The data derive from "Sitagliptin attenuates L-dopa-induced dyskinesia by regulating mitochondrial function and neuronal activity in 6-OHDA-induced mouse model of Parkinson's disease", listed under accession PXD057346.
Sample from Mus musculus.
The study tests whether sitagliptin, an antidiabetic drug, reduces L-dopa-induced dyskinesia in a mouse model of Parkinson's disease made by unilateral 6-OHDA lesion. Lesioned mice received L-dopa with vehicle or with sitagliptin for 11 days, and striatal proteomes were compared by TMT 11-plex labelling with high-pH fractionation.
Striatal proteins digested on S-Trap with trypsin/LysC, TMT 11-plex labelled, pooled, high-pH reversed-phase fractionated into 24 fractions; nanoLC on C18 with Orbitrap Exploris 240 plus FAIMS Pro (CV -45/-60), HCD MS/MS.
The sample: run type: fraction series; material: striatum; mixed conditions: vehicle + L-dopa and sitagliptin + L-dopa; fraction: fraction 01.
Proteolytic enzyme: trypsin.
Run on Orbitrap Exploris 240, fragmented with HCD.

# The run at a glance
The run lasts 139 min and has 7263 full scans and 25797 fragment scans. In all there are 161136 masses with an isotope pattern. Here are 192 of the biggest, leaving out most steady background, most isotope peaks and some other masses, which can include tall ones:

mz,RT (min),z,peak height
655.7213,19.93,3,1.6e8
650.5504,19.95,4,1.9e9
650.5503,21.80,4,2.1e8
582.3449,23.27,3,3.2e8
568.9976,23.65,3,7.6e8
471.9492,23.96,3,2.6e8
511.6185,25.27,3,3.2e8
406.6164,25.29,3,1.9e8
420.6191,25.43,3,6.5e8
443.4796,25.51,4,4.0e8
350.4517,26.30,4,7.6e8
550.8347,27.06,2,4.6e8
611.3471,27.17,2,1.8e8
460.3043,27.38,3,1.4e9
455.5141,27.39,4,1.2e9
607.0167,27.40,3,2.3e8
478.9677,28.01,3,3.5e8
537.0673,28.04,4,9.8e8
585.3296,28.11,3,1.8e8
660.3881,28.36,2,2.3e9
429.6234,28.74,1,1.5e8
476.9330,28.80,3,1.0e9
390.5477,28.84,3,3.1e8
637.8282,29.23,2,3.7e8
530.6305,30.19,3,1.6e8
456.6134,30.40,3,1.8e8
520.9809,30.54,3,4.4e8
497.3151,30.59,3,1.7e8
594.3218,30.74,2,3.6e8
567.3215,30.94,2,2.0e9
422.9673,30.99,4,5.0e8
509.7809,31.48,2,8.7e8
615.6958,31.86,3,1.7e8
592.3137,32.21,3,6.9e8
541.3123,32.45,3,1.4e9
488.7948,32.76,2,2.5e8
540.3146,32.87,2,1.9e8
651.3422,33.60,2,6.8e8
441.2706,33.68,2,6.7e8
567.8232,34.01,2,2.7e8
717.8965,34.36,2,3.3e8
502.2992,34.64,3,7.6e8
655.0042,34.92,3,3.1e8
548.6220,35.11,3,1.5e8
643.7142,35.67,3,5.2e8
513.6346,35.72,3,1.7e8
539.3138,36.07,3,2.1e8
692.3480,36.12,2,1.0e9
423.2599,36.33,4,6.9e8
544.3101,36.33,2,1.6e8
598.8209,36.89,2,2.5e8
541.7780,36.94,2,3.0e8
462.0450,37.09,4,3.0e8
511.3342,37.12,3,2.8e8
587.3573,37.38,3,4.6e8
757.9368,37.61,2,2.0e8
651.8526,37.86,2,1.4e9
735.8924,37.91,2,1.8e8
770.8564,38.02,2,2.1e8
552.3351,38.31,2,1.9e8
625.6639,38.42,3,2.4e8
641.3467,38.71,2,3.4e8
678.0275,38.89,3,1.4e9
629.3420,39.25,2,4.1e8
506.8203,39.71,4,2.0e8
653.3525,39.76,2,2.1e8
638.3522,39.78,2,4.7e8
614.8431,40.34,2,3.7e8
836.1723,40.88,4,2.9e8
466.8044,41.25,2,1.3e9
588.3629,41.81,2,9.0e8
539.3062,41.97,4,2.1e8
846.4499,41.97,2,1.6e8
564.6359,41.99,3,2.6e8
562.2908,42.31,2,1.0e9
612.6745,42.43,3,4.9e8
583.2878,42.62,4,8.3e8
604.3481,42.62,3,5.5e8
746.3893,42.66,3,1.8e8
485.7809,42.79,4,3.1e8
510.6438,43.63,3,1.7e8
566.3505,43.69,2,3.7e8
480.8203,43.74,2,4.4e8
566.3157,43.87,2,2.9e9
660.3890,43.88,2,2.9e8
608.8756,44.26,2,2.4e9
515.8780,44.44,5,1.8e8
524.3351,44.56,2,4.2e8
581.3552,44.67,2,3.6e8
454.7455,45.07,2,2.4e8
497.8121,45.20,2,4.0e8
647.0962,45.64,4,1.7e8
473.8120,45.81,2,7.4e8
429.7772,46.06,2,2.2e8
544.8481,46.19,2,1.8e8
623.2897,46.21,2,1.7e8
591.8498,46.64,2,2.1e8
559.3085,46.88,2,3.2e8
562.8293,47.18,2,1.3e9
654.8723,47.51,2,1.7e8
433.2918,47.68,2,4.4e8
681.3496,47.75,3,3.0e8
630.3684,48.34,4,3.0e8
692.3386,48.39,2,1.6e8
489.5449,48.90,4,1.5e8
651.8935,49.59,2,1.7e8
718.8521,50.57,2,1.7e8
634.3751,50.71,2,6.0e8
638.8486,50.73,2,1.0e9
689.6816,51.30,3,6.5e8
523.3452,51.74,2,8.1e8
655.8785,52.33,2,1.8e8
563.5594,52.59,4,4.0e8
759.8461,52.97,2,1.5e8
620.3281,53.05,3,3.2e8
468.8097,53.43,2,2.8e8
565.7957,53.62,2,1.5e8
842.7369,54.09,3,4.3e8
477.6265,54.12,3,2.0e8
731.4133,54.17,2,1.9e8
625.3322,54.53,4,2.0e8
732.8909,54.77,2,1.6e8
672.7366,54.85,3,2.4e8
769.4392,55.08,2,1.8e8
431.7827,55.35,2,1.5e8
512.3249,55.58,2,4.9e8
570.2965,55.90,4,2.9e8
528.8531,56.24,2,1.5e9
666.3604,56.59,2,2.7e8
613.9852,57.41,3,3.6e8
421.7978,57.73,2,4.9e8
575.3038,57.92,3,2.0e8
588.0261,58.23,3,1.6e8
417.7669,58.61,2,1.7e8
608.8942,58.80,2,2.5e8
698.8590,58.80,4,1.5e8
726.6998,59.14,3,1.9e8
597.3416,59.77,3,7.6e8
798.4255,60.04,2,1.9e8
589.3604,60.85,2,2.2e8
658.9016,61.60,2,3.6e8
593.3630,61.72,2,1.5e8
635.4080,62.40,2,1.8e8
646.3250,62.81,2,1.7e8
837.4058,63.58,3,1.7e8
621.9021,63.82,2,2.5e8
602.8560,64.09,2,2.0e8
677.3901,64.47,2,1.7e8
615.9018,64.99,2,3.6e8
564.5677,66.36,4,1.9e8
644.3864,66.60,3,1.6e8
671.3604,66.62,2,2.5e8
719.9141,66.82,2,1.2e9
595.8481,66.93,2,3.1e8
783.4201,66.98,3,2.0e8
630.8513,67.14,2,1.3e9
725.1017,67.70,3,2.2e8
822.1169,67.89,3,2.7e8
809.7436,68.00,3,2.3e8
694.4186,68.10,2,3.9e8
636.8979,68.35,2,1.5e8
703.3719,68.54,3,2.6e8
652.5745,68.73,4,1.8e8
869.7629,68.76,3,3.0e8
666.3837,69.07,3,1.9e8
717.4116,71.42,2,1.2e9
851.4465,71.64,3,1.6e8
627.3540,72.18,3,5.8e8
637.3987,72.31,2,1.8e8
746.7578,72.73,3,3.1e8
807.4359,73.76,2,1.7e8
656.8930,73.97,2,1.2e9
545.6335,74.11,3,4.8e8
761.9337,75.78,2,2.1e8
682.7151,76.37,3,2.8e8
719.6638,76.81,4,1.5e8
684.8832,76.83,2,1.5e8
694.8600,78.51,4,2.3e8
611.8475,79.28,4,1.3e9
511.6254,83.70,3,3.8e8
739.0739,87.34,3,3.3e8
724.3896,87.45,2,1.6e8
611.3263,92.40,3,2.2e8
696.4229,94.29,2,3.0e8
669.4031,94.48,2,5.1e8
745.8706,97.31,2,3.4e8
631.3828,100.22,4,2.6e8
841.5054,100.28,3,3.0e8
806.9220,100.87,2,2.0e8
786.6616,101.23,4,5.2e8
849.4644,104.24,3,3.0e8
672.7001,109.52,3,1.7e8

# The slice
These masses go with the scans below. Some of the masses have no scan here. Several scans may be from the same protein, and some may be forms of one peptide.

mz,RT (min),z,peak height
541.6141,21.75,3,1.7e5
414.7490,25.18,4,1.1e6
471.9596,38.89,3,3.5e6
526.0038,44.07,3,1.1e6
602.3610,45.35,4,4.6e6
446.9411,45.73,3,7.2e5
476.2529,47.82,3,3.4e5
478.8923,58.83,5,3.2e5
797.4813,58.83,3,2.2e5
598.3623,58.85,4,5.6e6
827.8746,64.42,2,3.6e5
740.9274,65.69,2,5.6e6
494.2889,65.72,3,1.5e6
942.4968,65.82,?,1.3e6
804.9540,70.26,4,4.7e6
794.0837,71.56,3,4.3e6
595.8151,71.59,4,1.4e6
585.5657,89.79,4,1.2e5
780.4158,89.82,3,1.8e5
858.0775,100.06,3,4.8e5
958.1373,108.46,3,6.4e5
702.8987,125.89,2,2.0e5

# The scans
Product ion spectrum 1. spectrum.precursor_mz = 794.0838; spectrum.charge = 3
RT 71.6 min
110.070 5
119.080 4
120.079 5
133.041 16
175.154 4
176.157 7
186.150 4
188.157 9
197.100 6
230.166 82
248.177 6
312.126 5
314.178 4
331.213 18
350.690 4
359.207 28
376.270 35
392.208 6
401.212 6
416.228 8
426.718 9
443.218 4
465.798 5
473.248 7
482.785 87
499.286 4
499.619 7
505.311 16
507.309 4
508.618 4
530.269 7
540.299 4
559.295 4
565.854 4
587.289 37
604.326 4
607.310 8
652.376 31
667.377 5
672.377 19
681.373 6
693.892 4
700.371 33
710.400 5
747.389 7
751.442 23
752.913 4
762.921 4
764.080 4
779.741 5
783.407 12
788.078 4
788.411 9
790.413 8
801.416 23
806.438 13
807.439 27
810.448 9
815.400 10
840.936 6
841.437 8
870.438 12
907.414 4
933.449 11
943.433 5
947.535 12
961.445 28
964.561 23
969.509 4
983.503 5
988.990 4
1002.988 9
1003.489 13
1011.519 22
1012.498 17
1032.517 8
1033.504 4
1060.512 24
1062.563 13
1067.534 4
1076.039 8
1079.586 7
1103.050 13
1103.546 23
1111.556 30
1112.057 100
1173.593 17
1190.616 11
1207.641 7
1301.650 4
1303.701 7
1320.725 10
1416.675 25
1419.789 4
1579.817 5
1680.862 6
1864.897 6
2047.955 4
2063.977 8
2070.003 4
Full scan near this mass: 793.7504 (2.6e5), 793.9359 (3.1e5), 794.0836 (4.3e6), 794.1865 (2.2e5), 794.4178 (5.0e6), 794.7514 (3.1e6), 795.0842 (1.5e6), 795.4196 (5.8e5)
Top hit: [TMT6plex]-EGGGGITC[Carbamidomethyl]VLQDGRVFEK[TMT6plex]
Reliability: very high, 99%
From: Oxygen-dependent coproporphyrinogen-III oxidase, mitochondrial (Cpox, P36552)
Peak annotations:
376.27: y1
505.31: y2
652.38: y3
751.44: y4
964.56: y6
482.79: y6++
1079.59: y7
540.30: y7++
1207.64: y8
604.33: y8++
1320.73: y9
1419.79: y10
710.40: y10++
1579.82: y11
790.41: y11++
1680.86: y12
840.94: y12++
1011.52: y17++
359.21: b1
416.23: b2
473.25: b3
530.27: b4
587.29: b5
700.37: b6
801.42: b7
961.45: b8
1060.51: b9
1173.59: b10
1301.65: b11
1416.68: b12
815.40: b14++
1002.99: b17++
947.54: y6-NH3
1062.56: y7-NH3
1190.62: y8-NH3
1303.70: y9-NH3
783.41: b7-H2O
943.43: b8-H2O
331.21: a1
559.30: a5
672.38: a6
933.45: a8
1032.52: a9
788.08: prec-H2O+++
788.41: prec-NH3+++
120.08: immonium F
133.04: immonium C(cam)
230.17: whole tag
841.44: y12++ M+1
1003.49: b17++ M+1

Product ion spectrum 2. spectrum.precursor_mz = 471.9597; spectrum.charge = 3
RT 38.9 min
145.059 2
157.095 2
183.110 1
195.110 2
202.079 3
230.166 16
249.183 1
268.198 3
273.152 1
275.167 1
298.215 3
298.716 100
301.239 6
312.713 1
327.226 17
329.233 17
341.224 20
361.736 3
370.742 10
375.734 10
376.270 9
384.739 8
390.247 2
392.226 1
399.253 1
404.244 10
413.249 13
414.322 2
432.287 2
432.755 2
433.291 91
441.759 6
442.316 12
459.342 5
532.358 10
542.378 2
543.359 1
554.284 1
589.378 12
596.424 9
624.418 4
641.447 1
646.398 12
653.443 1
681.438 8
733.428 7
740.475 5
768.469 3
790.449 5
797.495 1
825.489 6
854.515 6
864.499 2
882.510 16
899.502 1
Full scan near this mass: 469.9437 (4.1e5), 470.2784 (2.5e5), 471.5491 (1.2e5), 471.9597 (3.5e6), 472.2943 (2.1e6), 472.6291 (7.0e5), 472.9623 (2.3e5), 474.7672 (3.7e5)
Top hit: unknown

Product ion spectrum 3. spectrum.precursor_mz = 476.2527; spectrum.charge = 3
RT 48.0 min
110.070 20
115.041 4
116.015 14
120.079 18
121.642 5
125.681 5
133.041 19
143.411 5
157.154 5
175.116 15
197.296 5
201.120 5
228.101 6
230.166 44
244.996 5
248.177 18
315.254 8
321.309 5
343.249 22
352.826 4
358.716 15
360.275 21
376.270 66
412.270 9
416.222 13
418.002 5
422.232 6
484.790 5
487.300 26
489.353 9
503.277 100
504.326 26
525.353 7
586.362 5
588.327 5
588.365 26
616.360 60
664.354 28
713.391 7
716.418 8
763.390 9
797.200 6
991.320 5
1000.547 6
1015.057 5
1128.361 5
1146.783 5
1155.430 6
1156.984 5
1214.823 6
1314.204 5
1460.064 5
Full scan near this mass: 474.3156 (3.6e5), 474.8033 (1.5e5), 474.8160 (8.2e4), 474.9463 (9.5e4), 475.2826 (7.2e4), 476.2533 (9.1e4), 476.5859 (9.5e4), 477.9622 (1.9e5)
Top hit: [TMT6plex]-LC[Carbamidomethyl]LM[Oxidation]C[Carbamidomethyl]QK[TMT6plex]
Reliability: very high, 99%
From: RING finger protein 214 (Rnf214, Q8BFU3)
Peak annotations:
376.27: y1
504.33: y2
664.35: y3
343.25: b1
503.28: b2
616.36: b3
763.39: b4
487.30: y2-NH3
315.25: a1
588.37: a3
133.04: immonium C(cam)
230.17: whole tag

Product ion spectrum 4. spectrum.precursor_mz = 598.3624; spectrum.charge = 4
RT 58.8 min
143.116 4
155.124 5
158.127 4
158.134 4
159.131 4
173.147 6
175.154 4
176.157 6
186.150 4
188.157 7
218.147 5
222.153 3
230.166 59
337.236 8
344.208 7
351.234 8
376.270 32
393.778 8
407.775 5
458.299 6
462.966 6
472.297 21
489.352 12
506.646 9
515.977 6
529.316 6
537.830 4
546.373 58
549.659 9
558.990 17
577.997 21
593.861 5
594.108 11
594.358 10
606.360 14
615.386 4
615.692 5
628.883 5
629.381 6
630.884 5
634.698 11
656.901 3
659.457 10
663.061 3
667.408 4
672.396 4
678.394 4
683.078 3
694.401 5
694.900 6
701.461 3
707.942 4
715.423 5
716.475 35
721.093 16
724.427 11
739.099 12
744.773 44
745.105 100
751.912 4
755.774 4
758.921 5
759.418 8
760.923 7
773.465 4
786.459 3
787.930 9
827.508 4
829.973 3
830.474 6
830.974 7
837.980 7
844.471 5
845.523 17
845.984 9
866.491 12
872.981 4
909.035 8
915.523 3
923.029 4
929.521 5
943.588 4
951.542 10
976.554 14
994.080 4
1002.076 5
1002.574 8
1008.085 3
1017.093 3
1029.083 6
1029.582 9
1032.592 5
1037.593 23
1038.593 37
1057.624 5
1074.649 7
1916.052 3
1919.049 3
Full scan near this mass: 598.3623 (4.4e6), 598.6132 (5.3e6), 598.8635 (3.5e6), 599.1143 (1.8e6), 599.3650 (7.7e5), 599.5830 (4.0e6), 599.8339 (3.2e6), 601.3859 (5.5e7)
Top hit: [TMT6plex]-NK[TMT6plex]LENK[TMT6plex]MEGIGLK[TMT6plex]
Reliability: very high, 99%
From: PRA1 family protein 3 (Arl6ip5, Q8R5J9)
Peak annotations:
376.27: y1
489.35: y2
546.37: y3
659.46: y4
716.48: y5
845.52: y6
976.55: y7
667.41: y8++
724.43: y9++
683.08: y12+++
344.21: b1
701.46: b2
351.23: b2++
407.78: b3++
943.59: b4
472.30: b4++
1057.62: b5
529.32: b5++
707.94: b6++
773.47: b7++
515.98: b7+++
837.98: b8++
558.99: b8+++
866.49: b9++
578.00: b9+++
923.03: b10++
615.69: b10+++
951.54: b11++
634.70: b11+++
1008.09: b12++
672.40: b12+++
827.51: y6-H2O
715.42: y9-H2O++
593.86: prec-H2O++++
594.11: prec-NH3++++
230.17: whole tag
594.36: prec-NH3++++ M+1

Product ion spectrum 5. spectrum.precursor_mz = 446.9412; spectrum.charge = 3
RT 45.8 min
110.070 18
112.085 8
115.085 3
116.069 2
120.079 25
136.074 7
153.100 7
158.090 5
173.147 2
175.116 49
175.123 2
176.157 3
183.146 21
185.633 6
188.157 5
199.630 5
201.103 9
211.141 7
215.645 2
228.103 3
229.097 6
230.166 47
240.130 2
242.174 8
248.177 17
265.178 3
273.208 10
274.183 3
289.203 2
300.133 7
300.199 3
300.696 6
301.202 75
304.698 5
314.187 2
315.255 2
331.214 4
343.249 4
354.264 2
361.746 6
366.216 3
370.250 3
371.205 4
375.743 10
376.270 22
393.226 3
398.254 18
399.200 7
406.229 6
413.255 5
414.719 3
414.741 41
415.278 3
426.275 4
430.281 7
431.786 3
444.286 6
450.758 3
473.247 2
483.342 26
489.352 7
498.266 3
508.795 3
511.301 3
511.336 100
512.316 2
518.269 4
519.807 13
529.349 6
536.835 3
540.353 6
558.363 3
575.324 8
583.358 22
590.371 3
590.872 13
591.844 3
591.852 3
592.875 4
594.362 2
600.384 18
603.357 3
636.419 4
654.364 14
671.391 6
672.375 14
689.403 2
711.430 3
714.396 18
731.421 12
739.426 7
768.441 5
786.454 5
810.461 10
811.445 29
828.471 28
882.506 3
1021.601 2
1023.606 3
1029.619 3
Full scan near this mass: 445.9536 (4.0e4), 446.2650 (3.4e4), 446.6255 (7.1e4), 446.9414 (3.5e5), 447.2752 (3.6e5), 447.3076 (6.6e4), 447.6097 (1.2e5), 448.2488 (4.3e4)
Top hit: [TMT6plex]-APIPMAVVRR
Reliability: very high, 99%
From: Adhesion G protein-coupled receptor L3 (Adgrl3, Q80TS3)
Peak annotations:
175.12: y1
331.21: y2
430.28: y3
215.65: y3++
529.35: y4
265.18: y4++
600.38: y5
300.70: y5++
731.42: y6
366.22: y6++
828.47: y7
414.74: y7++
519.81: y9++
301.20: b1
398.25: b2
511.34: b3
739.43: b5
810.46: b6
158.09: y1-NH3
314.19: y2-NH3
413.26: y3-NH3
583.36: y5-NH3
714.40: y6-NH3
811.45: y7-NH3
406.23: y7-NH3++
590.37: b4-H2O
273.21: a1
483.34: a3
711.43: a5
183.15: PI-CO internal
201.10: PM-CO internal
211.14: PI internal
229.10: PM internal
300.13: PMA internal
399.20: PMAV internal
426.28: AVVR internal
498.27: PMAVV internal
654.36: PMAVVR internal
112.09: immonium R-NH3
230.17: whole tag

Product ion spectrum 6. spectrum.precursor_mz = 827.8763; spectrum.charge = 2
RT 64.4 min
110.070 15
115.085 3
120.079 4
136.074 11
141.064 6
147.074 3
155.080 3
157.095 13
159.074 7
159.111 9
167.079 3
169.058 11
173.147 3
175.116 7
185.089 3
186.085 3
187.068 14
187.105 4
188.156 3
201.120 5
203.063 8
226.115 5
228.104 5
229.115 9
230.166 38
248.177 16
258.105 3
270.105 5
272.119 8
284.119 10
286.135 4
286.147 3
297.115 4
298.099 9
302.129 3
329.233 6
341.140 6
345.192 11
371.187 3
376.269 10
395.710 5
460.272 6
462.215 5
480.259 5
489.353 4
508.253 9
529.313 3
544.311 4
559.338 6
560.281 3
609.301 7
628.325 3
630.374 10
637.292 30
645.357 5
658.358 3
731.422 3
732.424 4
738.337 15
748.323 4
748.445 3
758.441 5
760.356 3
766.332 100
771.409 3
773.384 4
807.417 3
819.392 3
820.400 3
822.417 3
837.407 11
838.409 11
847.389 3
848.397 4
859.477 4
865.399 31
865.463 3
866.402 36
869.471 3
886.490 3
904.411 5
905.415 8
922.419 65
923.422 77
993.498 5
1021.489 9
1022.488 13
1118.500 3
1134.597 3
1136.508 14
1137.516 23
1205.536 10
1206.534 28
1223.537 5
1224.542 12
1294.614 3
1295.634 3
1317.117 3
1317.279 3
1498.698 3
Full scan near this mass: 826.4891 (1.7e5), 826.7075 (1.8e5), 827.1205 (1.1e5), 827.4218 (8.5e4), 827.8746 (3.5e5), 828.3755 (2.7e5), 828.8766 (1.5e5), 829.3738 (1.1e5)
Top hit: no reliable match

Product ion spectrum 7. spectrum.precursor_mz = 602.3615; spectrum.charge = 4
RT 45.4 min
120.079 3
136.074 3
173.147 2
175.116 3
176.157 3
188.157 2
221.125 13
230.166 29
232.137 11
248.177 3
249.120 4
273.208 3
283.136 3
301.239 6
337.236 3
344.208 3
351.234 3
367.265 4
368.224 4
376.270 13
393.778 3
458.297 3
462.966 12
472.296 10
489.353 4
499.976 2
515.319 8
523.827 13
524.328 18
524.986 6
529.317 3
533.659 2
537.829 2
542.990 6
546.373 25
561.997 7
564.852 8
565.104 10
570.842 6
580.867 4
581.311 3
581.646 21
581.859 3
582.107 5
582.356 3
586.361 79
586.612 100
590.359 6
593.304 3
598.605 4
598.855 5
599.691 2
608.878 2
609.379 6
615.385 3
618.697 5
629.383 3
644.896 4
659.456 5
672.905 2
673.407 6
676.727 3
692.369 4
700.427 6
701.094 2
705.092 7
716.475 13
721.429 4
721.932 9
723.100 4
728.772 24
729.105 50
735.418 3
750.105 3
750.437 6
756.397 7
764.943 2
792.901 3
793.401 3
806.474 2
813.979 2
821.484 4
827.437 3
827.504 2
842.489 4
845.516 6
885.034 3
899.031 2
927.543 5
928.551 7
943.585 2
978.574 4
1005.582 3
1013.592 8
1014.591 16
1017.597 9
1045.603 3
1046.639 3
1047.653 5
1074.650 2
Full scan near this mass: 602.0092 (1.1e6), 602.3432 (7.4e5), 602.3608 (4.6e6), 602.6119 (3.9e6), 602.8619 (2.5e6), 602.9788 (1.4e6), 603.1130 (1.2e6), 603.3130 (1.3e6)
Compared with scan 4, this peptide measures about 16.00 Da heavier. Shared peaks include that scan's b4++, b5++, y1, y2, y3, y4, y5 and y6.
Top hit: [TMT6plex]-NK[TMT6plex]LENK[TMT6plex]M[Oxidation]EGIGLK[TMT6plex]
Reliability: high, 90%
From: PRA1 family protein 3 (Arl6ip5, Q8R5J9)
Peak annotations:
376.27: y1
489.35: y2
546.37: y3
659.46: y4
716.48: y5
845.52: y6
344.21: b1
351.23: b2++
943.59: b4
472.30: b4++
529.32: b5++
827.50: y6-H2O
928.55: y7-CH4SO
586.36: prec-CH4SO++++
230.17: whole tag
586.61: prec-CH4SO++++ M+1

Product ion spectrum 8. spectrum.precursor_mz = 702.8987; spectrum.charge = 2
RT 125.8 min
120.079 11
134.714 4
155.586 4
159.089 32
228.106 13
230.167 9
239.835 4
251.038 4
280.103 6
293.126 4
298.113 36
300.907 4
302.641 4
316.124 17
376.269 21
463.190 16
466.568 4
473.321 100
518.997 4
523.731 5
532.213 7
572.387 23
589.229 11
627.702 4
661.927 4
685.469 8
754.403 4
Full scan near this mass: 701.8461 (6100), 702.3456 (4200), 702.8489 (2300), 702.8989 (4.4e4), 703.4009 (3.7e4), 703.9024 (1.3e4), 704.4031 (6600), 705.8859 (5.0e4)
Top hit: [Acetyl]-SWFSGLLVPK[TMT6plex]
Reliability: very high, 99%
From: Adenylate cyclase type 6 (Adcy6, Q01341)
Peak annotations:
376.27: y1
473.32: y2
572.39: y3
685.47: y4
316.12: b2
463.19: b3
298.11: b2-H2O
532.21: b4-H2O
589.23: b5-H2O
120.08: immonium F
159.09: immonium W
230.17: whole tag

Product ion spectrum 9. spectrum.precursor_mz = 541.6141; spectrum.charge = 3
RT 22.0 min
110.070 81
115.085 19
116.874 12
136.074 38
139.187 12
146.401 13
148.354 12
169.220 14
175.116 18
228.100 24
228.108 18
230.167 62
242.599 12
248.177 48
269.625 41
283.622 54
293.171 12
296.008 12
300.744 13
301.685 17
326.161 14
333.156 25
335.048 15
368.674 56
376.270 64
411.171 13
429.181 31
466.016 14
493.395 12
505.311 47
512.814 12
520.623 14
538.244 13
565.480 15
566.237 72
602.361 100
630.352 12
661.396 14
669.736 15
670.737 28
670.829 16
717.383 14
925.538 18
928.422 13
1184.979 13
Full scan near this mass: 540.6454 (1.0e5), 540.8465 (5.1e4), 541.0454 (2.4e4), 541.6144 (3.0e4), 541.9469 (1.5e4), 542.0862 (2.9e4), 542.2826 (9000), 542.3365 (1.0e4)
Top hit: HYQHVAAVDPEK[TMT6plex]
Reliability: very high, 99%
From: Amyloid beta precursor like protein 1 (Aplp1, Q03157)
Peak annotations:
376.27: y1
505.31: y2
602.36: y3
301.69: y3++
717.38: y4
429.18: b3
566.24: b4
283.62: b4++
333.16: b5++
368.67: b6++
293.17: y3-NH3++
411.17: b3-H2O
538.24: a4
110.07: immonium H
136.07: immonium Y
230.17: whole tag

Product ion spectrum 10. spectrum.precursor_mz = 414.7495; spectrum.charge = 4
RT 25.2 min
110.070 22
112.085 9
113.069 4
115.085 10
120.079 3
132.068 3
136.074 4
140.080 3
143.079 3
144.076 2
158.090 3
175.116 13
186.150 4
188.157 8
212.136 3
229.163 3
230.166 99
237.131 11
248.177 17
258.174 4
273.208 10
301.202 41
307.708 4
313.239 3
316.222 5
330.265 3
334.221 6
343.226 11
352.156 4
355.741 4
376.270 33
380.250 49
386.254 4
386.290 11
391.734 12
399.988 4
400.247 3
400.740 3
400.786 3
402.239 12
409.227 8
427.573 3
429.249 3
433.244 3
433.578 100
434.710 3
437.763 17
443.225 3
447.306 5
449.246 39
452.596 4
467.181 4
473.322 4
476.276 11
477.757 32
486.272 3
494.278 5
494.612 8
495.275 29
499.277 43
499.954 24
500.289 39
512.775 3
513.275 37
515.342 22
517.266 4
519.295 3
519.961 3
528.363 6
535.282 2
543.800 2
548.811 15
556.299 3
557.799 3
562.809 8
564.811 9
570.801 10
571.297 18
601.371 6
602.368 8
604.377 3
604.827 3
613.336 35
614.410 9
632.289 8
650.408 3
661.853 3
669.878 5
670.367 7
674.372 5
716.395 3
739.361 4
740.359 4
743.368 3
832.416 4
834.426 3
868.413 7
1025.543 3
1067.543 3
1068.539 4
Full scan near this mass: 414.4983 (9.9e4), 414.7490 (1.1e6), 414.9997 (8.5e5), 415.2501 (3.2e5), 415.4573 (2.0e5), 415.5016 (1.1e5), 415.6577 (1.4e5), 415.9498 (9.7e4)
Top hit: [TMT6plex]-ALPRDDGAVRK[TMT6plex]
Reliability: very high, 99%
From: Fibroblast growth factor receptor substrate 3 (Frs3, Q91WJ0)
Peak annotations:
376.27: y1
316.22: y3++
380.25: y5++
437.76: y6++
495.28: y7++
452.60: y10+++
301.20: b1
334.22: b4++
391.73: b5++
449.25: b6++
477.76: b7++
1025.54: b8
513.28: b8++
562.81: b9++
427.57: b10+++
515.34: y2-NH3
258.17: y2-NH3++
614.41: y3-NH3
307.71: y3-NH3++
343.23: y4-NH3++
429.25: y6-NH3++
486.27: y7-H2O++
564.81: y8-NH3++
613.34: y9-NH3++
669.88: y10-NH3++
650.41: b4-NH3
273.21: a1
386.29: a2
112.09: immonium R-NH3
230.17: whole tag

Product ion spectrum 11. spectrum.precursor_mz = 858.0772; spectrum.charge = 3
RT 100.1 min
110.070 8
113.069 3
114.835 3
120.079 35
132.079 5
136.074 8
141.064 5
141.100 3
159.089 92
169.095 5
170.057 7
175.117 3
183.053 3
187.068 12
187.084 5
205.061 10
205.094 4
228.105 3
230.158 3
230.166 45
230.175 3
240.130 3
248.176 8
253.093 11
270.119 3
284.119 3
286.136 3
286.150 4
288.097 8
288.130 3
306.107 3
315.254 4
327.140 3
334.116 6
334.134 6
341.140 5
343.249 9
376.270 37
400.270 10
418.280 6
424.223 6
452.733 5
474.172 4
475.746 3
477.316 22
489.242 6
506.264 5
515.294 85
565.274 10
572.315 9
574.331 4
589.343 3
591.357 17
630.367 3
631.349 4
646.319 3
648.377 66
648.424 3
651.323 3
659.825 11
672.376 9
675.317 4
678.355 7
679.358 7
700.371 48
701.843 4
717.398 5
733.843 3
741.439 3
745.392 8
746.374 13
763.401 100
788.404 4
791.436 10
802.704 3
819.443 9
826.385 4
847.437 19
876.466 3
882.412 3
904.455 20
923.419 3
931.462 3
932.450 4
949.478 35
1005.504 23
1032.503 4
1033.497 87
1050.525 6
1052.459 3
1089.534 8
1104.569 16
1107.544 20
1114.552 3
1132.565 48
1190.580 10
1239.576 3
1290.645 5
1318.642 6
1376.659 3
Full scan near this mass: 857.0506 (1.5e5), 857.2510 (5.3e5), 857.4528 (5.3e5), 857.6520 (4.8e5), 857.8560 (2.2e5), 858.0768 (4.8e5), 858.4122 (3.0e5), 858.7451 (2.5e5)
Top hit: [TMT6plex]-LGN[Deamidated]GQFGEVWM[Oxidation]GTWN[Deamidated]GNTK[TMT6plex]
Reliability: very high, 99%
From: Tyrosine-protein kinase Fyn (Fyn, P39688)
Peak annotations:
376.27: y1
477.32: y2
591.36: y3
648.38: y4
763.40: y5
949.48: y6
1050.53: y7
1107.54: y8
343.25: b1
400.27: b2
515.29: b3
572.32: b4
700.37: b5
847.44: b6
904.46: b7
1033.50: b8
1132.57: b9
1318.64: b10
230.16: y2-H2O++
574.33: y3-NH3
630.37: y4-H2O
631.35: y4-NH3
745.39: y5-H2O
746.37: y5-NH3
931.46: y6-H2O
932.45: y6-NH3
1089.53: y8-H2O
1190.58: y9-CH4SO
1376.66: y10-CH4SO
1114.55: b9-H2O
315.25: a1
672.38: a5
819.44: a6
876.47: a7
1005.50: a8
1104.57: a9
1290.65: a10
187.07: GE internal
205.06: M[Oxidation]G internal
205.09: FG internal
270.12: TW-H2O internal
286.14: GEV internal
286.15: VW internal
288.10: M[Oxidation]GT-H2O internal
288.13: TW internal
306.11: M[Oxidation]GT internal
334.12: WM[Oxidation] internal
334.13: FGE internal
120.08: immonium F
159.09: immonium W
230.17: whole tag

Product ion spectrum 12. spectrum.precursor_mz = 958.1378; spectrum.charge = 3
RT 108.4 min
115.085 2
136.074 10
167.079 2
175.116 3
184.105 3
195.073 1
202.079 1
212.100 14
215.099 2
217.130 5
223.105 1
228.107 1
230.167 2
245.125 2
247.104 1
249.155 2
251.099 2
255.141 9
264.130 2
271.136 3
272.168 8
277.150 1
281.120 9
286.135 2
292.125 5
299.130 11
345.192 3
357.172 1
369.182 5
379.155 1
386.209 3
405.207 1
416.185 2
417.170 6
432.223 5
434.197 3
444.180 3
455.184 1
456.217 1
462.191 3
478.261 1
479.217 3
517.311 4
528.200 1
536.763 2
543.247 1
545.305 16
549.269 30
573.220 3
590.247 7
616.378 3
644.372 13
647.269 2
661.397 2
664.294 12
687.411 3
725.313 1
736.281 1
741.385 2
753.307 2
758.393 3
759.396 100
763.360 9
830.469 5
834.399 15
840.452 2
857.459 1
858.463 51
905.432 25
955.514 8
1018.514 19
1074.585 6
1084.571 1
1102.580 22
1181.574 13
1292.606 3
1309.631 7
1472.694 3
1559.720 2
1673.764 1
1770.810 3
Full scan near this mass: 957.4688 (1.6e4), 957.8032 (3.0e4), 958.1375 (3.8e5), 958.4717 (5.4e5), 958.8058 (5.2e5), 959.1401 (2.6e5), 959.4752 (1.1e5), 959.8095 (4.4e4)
Top hit: [TMT6plex]-DSLVDVPFPNSYQYIAAVDYNPR
Reliability: very high, 99%
From: Adhesion G protein-coupled receptor L3 (Adgrl3, Q80TS3)
Peak annotations:
175.12: y1
272.17: y2
386.21: y3
549.27: y4
664.29: y5
763.36: y6
834.40: y7
905.43: y8
1018.51: y9
1181.57: y10
1309.63: y11
1472.69: y12
1559.72: y13
1673.76: y14
1770.81: y15
345.19: b1
432.22: b2
545.31: b3
644.37: b4
759.40: b5
858.46: b6
955.51: b7
1102.58: b8
255.14: y2-NH3
369.18: y3-NH3
647.27: y5-NH3
1292.61: y11-NH3
741.39: b5-H2O
840.45: b6-H2O
1084.57: b8-H2O
517.31: a3
616.38: a4
830.47: a6
1074.59: a8
184.11: PN-CO internal
202.08: NS internal
212.10: PN internal
215.10: VD internal
217.13: PF-CO internal
223.11: SY-CO internal
245.13: PF internal
249.16: YI-CO internal
251.10: SY internal
264.13: YQ-CO internal
277.15: YI internal
281.12: PNS-H2O internal
286.14: AVD internal
292.13: YQ internal
299.13: PNS internal
357.17: AAVD internal
379.16: SYQ internal
405.21: QYI internal
455.18: YQY internal
456.22: PFPN internal
462.19: PNSY internal
543.25: PFPNS internal
590.25: PNSYQ internal
753.31: PNSYQY internal
136.07: immonium Y
230.17: whole tag

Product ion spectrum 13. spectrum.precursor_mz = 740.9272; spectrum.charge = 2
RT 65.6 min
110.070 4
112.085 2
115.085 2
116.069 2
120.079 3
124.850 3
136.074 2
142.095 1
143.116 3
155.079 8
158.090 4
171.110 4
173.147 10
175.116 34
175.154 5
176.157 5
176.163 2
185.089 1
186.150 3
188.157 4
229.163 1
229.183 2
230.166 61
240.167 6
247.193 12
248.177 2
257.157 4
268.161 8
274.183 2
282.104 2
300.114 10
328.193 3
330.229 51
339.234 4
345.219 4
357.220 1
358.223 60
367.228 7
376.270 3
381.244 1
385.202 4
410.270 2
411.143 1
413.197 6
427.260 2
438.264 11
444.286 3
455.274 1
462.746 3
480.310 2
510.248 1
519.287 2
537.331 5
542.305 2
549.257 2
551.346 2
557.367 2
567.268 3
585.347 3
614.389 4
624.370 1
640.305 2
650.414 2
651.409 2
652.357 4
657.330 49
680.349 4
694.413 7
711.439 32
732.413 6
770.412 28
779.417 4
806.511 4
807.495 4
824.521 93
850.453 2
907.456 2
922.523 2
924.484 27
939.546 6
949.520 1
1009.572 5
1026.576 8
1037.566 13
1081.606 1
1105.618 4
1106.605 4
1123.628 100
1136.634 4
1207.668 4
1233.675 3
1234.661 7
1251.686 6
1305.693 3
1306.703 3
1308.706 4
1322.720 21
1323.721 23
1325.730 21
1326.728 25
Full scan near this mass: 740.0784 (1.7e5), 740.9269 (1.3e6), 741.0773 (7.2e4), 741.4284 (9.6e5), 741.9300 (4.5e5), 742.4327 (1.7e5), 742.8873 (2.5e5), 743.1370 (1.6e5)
Top hit: [TMT6plex]-QPSDLPGIVAVR
Reliability: very high, 99%
From: Calpain-5 (Capn5, O08688)
Peak annotations:
175.12: y1
274.18: y2
345.22: y3
444.29: y4
557.37: y5
614.39: y6
711.44: y7
824.52: y8
939.55: y9
1026.58: y10
1123.63: y11
358.22: b1
455.27: b2
542.31: b3
657.33: b4
770.41: b5
924.48: b7
1037.57: b8
1136.63: b9
1207.67: b10
158.09: y1-NH3
257.16: y2-NH3
328.19: y3-NH3
427.26: y4-NH3
694.41: y7-NH3
807.50: y8-NH3
922.52: y9-NH3
1105.62: y11-H2O
1106.61: y11-NH3
640.31: b4-NH3
907.46: b7-NH3
330.23: a1
1009.57: a8
732.41: prec-NH3++
143.12: GI-CO internal
155.08: PG internal
171.11: GI internal
185.09: PS internal
268.16: LPG internal
282.10: PSD-H2O internal
300.11: PSD internal
367.23: PGIV internal
381.24: LPGI internal
413.20: PSDL internal
438.26: PGIVA internal
510.25: PSDLP internal
537.33: PGIVAV internal
567.27: PSDLPG internal
112.09: immonium R-NH3
230.17: whole tag

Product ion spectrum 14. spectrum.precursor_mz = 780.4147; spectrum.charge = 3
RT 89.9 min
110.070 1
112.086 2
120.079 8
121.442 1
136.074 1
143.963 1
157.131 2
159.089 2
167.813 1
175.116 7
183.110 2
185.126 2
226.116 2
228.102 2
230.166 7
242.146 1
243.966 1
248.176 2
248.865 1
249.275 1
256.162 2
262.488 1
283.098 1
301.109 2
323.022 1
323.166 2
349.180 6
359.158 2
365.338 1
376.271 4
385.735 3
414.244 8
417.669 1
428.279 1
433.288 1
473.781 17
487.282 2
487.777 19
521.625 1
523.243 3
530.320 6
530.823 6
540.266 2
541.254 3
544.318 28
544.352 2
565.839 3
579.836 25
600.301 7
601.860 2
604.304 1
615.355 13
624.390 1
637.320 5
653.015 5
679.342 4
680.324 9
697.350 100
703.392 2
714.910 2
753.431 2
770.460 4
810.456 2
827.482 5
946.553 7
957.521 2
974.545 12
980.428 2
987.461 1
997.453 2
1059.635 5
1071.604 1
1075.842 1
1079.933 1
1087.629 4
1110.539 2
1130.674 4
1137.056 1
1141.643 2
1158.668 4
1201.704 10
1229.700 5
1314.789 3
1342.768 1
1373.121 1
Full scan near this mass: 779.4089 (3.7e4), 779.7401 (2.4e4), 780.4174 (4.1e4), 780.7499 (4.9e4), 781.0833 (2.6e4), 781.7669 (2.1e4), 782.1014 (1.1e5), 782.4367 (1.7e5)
Top hit: [TMT6plex]-RAALEGFLAALQGDPPQAER
Reliability: very high, 99%
From: Amyloid beta precursor like protein 1 (Aplp1, Q03157)
Peak annotations:
175.12: y1
600.30: y5
697.35: y6
349.18: y6++
997.45: y9
1110.54: y10
770.46: b5
385.74: b5++
827.48: b6
414.24: b6++
974.55: b7
487.78: b7++
1087.63: b8
544.32: b8++
1158.67: b9
579.84: b9++
1229.70: b10
615.36: b10++
679.34: y6-H2O
680.32: y6-NH3
980.43: y9-NH3
256.16: b3-NH3++
624.39: b4-NH3
753.43: b5-NH3
810.46: b6-NH3
957.52: b7-NH3
1141.64: b9-NH3
946.55: a7
1059.64: a8
1130.67: a9
1201.70: a10
157.13: AL-CO internal
185.13: AL internal
226.12: PQ internal
242.15: LQ internal
301.11: QGD internal
323.17: PPQ internal
523.24: PPQAE internal
112.09: immonium R-NH3
120.08: immonium F
230.17: whole tag

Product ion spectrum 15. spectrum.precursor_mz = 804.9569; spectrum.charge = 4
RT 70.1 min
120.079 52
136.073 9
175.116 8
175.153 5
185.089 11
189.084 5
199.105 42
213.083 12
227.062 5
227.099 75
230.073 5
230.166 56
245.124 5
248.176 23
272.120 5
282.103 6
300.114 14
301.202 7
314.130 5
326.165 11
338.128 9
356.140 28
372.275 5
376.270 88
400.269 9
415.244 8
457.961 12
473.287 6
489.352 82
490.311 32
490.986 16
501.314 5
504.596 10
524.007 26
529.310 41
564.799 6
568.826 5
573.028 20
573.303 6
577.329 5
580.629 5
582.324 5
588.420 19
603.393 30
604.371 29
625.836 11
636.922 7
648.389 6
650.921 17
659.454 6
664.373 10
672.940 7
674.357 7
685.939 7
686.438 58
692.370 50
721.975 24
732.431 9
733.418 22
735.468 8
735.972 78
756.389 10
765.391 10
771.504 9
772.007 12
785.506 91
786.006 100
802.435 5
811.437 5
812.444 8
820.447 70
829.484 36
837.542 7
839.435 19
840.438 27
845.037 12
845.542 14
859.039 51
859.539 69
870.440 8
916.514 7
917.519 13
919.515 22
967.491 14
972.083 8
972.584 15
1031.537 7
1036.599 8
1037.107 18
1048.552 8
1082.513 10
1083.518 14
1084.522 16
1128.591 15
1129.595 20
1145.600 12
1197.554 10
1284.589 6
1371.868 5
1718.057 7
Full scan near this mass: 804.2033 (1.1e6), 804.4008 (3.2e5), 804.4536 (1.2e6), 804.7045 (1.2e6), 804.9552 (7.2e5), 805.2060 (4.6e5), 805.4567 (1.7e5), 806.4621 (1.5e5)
Top hit: [TMT6plex]-K[TMT6plex]IK[TMT6plex]NEAVVFPEEPEVSEDLK[TMT6plex]
Reliability: very high, 99%
From: Calcium/calmodulin-dependent protein kinase kinase 1 (Camkk1, Q8VBY2)
Peak annotations:
376.27: y1
489.35: y2
604.37: y3
733.42: y4
820.45: y5
919.52: y6
1048.55: y7
1145.60: y8
573.30: y8++
650.92: b5++
1371.87: b6
686.44: b6++
457.96: b6+++
735.97: b7++
490.99: b7+++
785.51: b8++
524.01: b8+++
859.04: b9++
573.03: b9+++
972.08: b11++
648.39: b11+++
1036.60: b12++
802.44: y5-H2O
1031.54: y7-NH3
564.80: y8-NH3++
326.17: PEV internal
338.13: PEE-H2O internal
356.14: PEE internal
120.08: immonium F
230.17: whole tag
786.01: b8++ M+1
859.54: b9++ M+1
972.58: b11++ M+1
1037.11: b12++ M+1
Apparently also in the isolation window: [TMT6plex]-AVEYFQDNSPDSPELNK[TMT6plex] (3+), giving b2 400.27, y2 490.31, b3 529.31, y3 603.39, b4 692.37, y4 732.43, y5 829.48, b5 839.44, y6 916.51, b6 967.49, b7 1082.51, y8 1128.59

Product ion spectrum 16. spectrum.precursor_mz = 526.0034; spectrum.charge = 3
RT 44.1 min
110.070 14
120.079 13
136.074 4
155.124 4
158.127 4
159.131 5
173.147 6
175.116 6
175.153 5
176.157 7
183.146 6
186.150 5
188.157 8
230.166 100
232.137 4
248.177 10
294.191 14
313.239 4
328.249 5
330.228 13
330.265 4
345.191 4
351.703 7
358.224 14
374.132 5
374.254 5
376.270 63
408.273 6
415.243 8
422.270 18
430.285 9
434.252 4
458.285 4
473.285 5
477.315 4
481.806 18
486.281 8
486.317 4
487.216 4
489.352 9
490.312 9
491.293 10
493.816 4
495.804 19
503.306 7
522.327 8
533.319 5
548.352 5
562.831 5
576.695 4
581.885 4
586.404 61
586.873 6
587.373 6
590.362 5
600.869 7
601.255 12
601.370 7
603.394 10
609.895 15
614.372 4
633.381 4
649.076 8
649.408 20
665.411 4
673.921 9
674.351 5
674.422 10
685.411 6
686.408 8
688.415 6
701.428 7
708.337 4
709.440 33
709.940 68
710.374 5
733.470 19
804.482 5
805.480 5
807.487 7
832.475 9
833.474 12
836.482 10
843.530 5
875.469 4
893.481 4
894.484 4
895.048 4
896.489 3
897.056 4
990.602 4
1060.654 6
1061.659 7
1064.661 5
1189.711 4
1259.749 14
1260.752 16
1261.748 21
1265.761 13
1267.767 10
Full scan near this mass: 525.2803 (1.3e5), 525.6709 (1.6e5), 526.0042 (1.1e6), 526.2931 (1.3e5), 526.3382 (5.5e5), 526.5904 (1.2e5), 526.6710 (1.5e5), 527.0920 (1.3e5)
Top hit: [TMT6plex]-QGAK[TMT6plex]FPIK[TMT6plex]
Reliability: very high, 99%
From: Tyrosine-protein kinase Fyn (Fyn, P39688) (or a close relative)
Peak annotations:
376.27: y1
489.35: y2
586.40: y3
733.47: y4
609.90: y7++
358.22: b1
415.24: b2
486.28: b3
843.53: b4
422.27: b4++
990.60: b5
495.80: b5++
600.87: b7++
330.23: a1
458.29: a3
486.32: GAK[TMT6plex] internal
633.38: GAK[TMT6plex]F internal
120.08: immonium F
230.17: whole tag
601.37: b7++ M+1

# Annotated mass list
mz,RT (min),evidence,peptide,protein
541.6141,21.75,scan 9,HYQHVAAVDPEK[TMT6plex],Aplp1
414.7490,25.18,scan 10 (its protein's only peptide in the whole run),[TMT6plex]-ALPRDDGAVRK[TMT6plex],Frs3 (rests on one peptide)
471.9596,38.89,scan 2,unassigned,-
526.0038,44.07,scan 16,[TMT6plex]-QGAK[TMT6plex]FPIK[TMT6plex],Fyn (or a close relative)
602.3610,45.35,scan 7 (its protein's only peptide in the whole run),[TMT6plex]-NK[TMT6plex]LENK[TMT6plex]M[Oxidation]EGIGLK[TMT6plex],Arl6ip5 (rests on one peptide)
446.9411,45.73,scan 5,[TMT6plex]-APIPMAVVRR,Adgrl3
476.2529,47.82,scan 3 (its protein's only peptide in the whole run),[TMT6plex]-LC[Carbamidomethyl]LM[Oxidation]C[Carbamidomethyl]QK[TMT6plex],Rnf214 (rests on one peptide)
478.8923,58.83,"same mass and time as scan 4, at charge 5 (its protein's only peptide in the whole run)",[TMT6plex]-NK[TMT6plex]LENK[TMT6plex]MEGIGLK[TMT6plex],Arl6ip5 (rests on one peptide)
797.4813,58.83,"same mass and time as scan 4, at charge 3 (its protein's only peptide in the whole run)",[TMT6plex]-NK[TMT6plex]LENK[TMT6plex]MEGIGLK[TMT6plex],Arl6ip5 (rests on one peptide)
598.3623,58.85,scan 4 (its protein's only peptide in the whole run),[TMT6plex]-NK[TMT6plex]LENK[TMT6plex]MEGIGLK[TMT6plex],Arl6ip5 (rests on one peptide)
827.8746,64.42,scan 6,unassigned,-
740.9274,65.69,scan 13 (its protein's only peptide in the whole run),[TMT6plex]-QPSDLPGIVAVR,Capn5 (rests on one peptide)
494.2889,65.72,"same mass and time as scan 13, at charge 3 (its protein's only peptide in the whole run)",[TMT6plex]-QPSDLPGIVAVR,Capn5 (rests on one peptide)
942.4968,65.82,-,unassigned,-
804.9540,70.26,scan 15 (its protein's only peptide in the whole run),[TMT6plex]-K[TMT6plex]IK[TMT6plex]NEAVVFPEEPEVSEDLK[TMT6plex],Camkk1 (rests on one peptide)
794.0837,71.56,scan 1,[TMT6plex]-EGGGGITC[Carbamidomethyl]VLQDGRVFEK[TMT6plex],Cpox
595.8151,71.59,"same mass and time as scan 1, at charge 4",[TMT6plex]-EGGGGITC[Carbamidomethyl]VLQDGRVFEK[TMT6plex],Cpox
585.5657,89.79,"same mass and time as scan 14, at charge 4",[TMT6plex]-RAALEGFLAALQGDPPQAER,Aplp1
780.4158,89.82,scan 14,[TMT6plex]-RAALEGFLAALQGDPPQAER,Aplp1
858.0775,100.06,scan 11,[TMT6plex]-LGN[Deamidated]GQFGEVWM[Oxidation]GTWN[Deamidated]GNTK[TMT6plex],Fyn
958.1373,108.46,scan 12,[TMT6plex]-DSLVDVPFPNSYQYIAAVDYNPR,Adgrl3
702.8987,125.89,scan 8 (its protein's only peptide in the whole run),[Acetyl]-SWFSGLLVPK[TMT6plex],Adcy6 (rests on one peptide)

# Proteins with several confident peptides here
- Scans 5 and 12: 2 peptides of Adhesion G protein-coupled receptor L3 (Adgrl3, Q80TS3). These scans cover residues 91-100 and 418-440 of its 1537 residues.
- Scans 9 and 14: 2 peptides of Amyloid beta precursor like protein 1 (Aplp1, Q03157). These scans cover residues 393-412 and 434-445 of its 654 residues.
- Scans 11 and 16: 2 peptides of Tyrosine-protein kinase Fyn (Fyn, P39688). These scans cover residues 277-295 and 424-431 of its 537 residues. 1 of the peptides could also come from a close relative.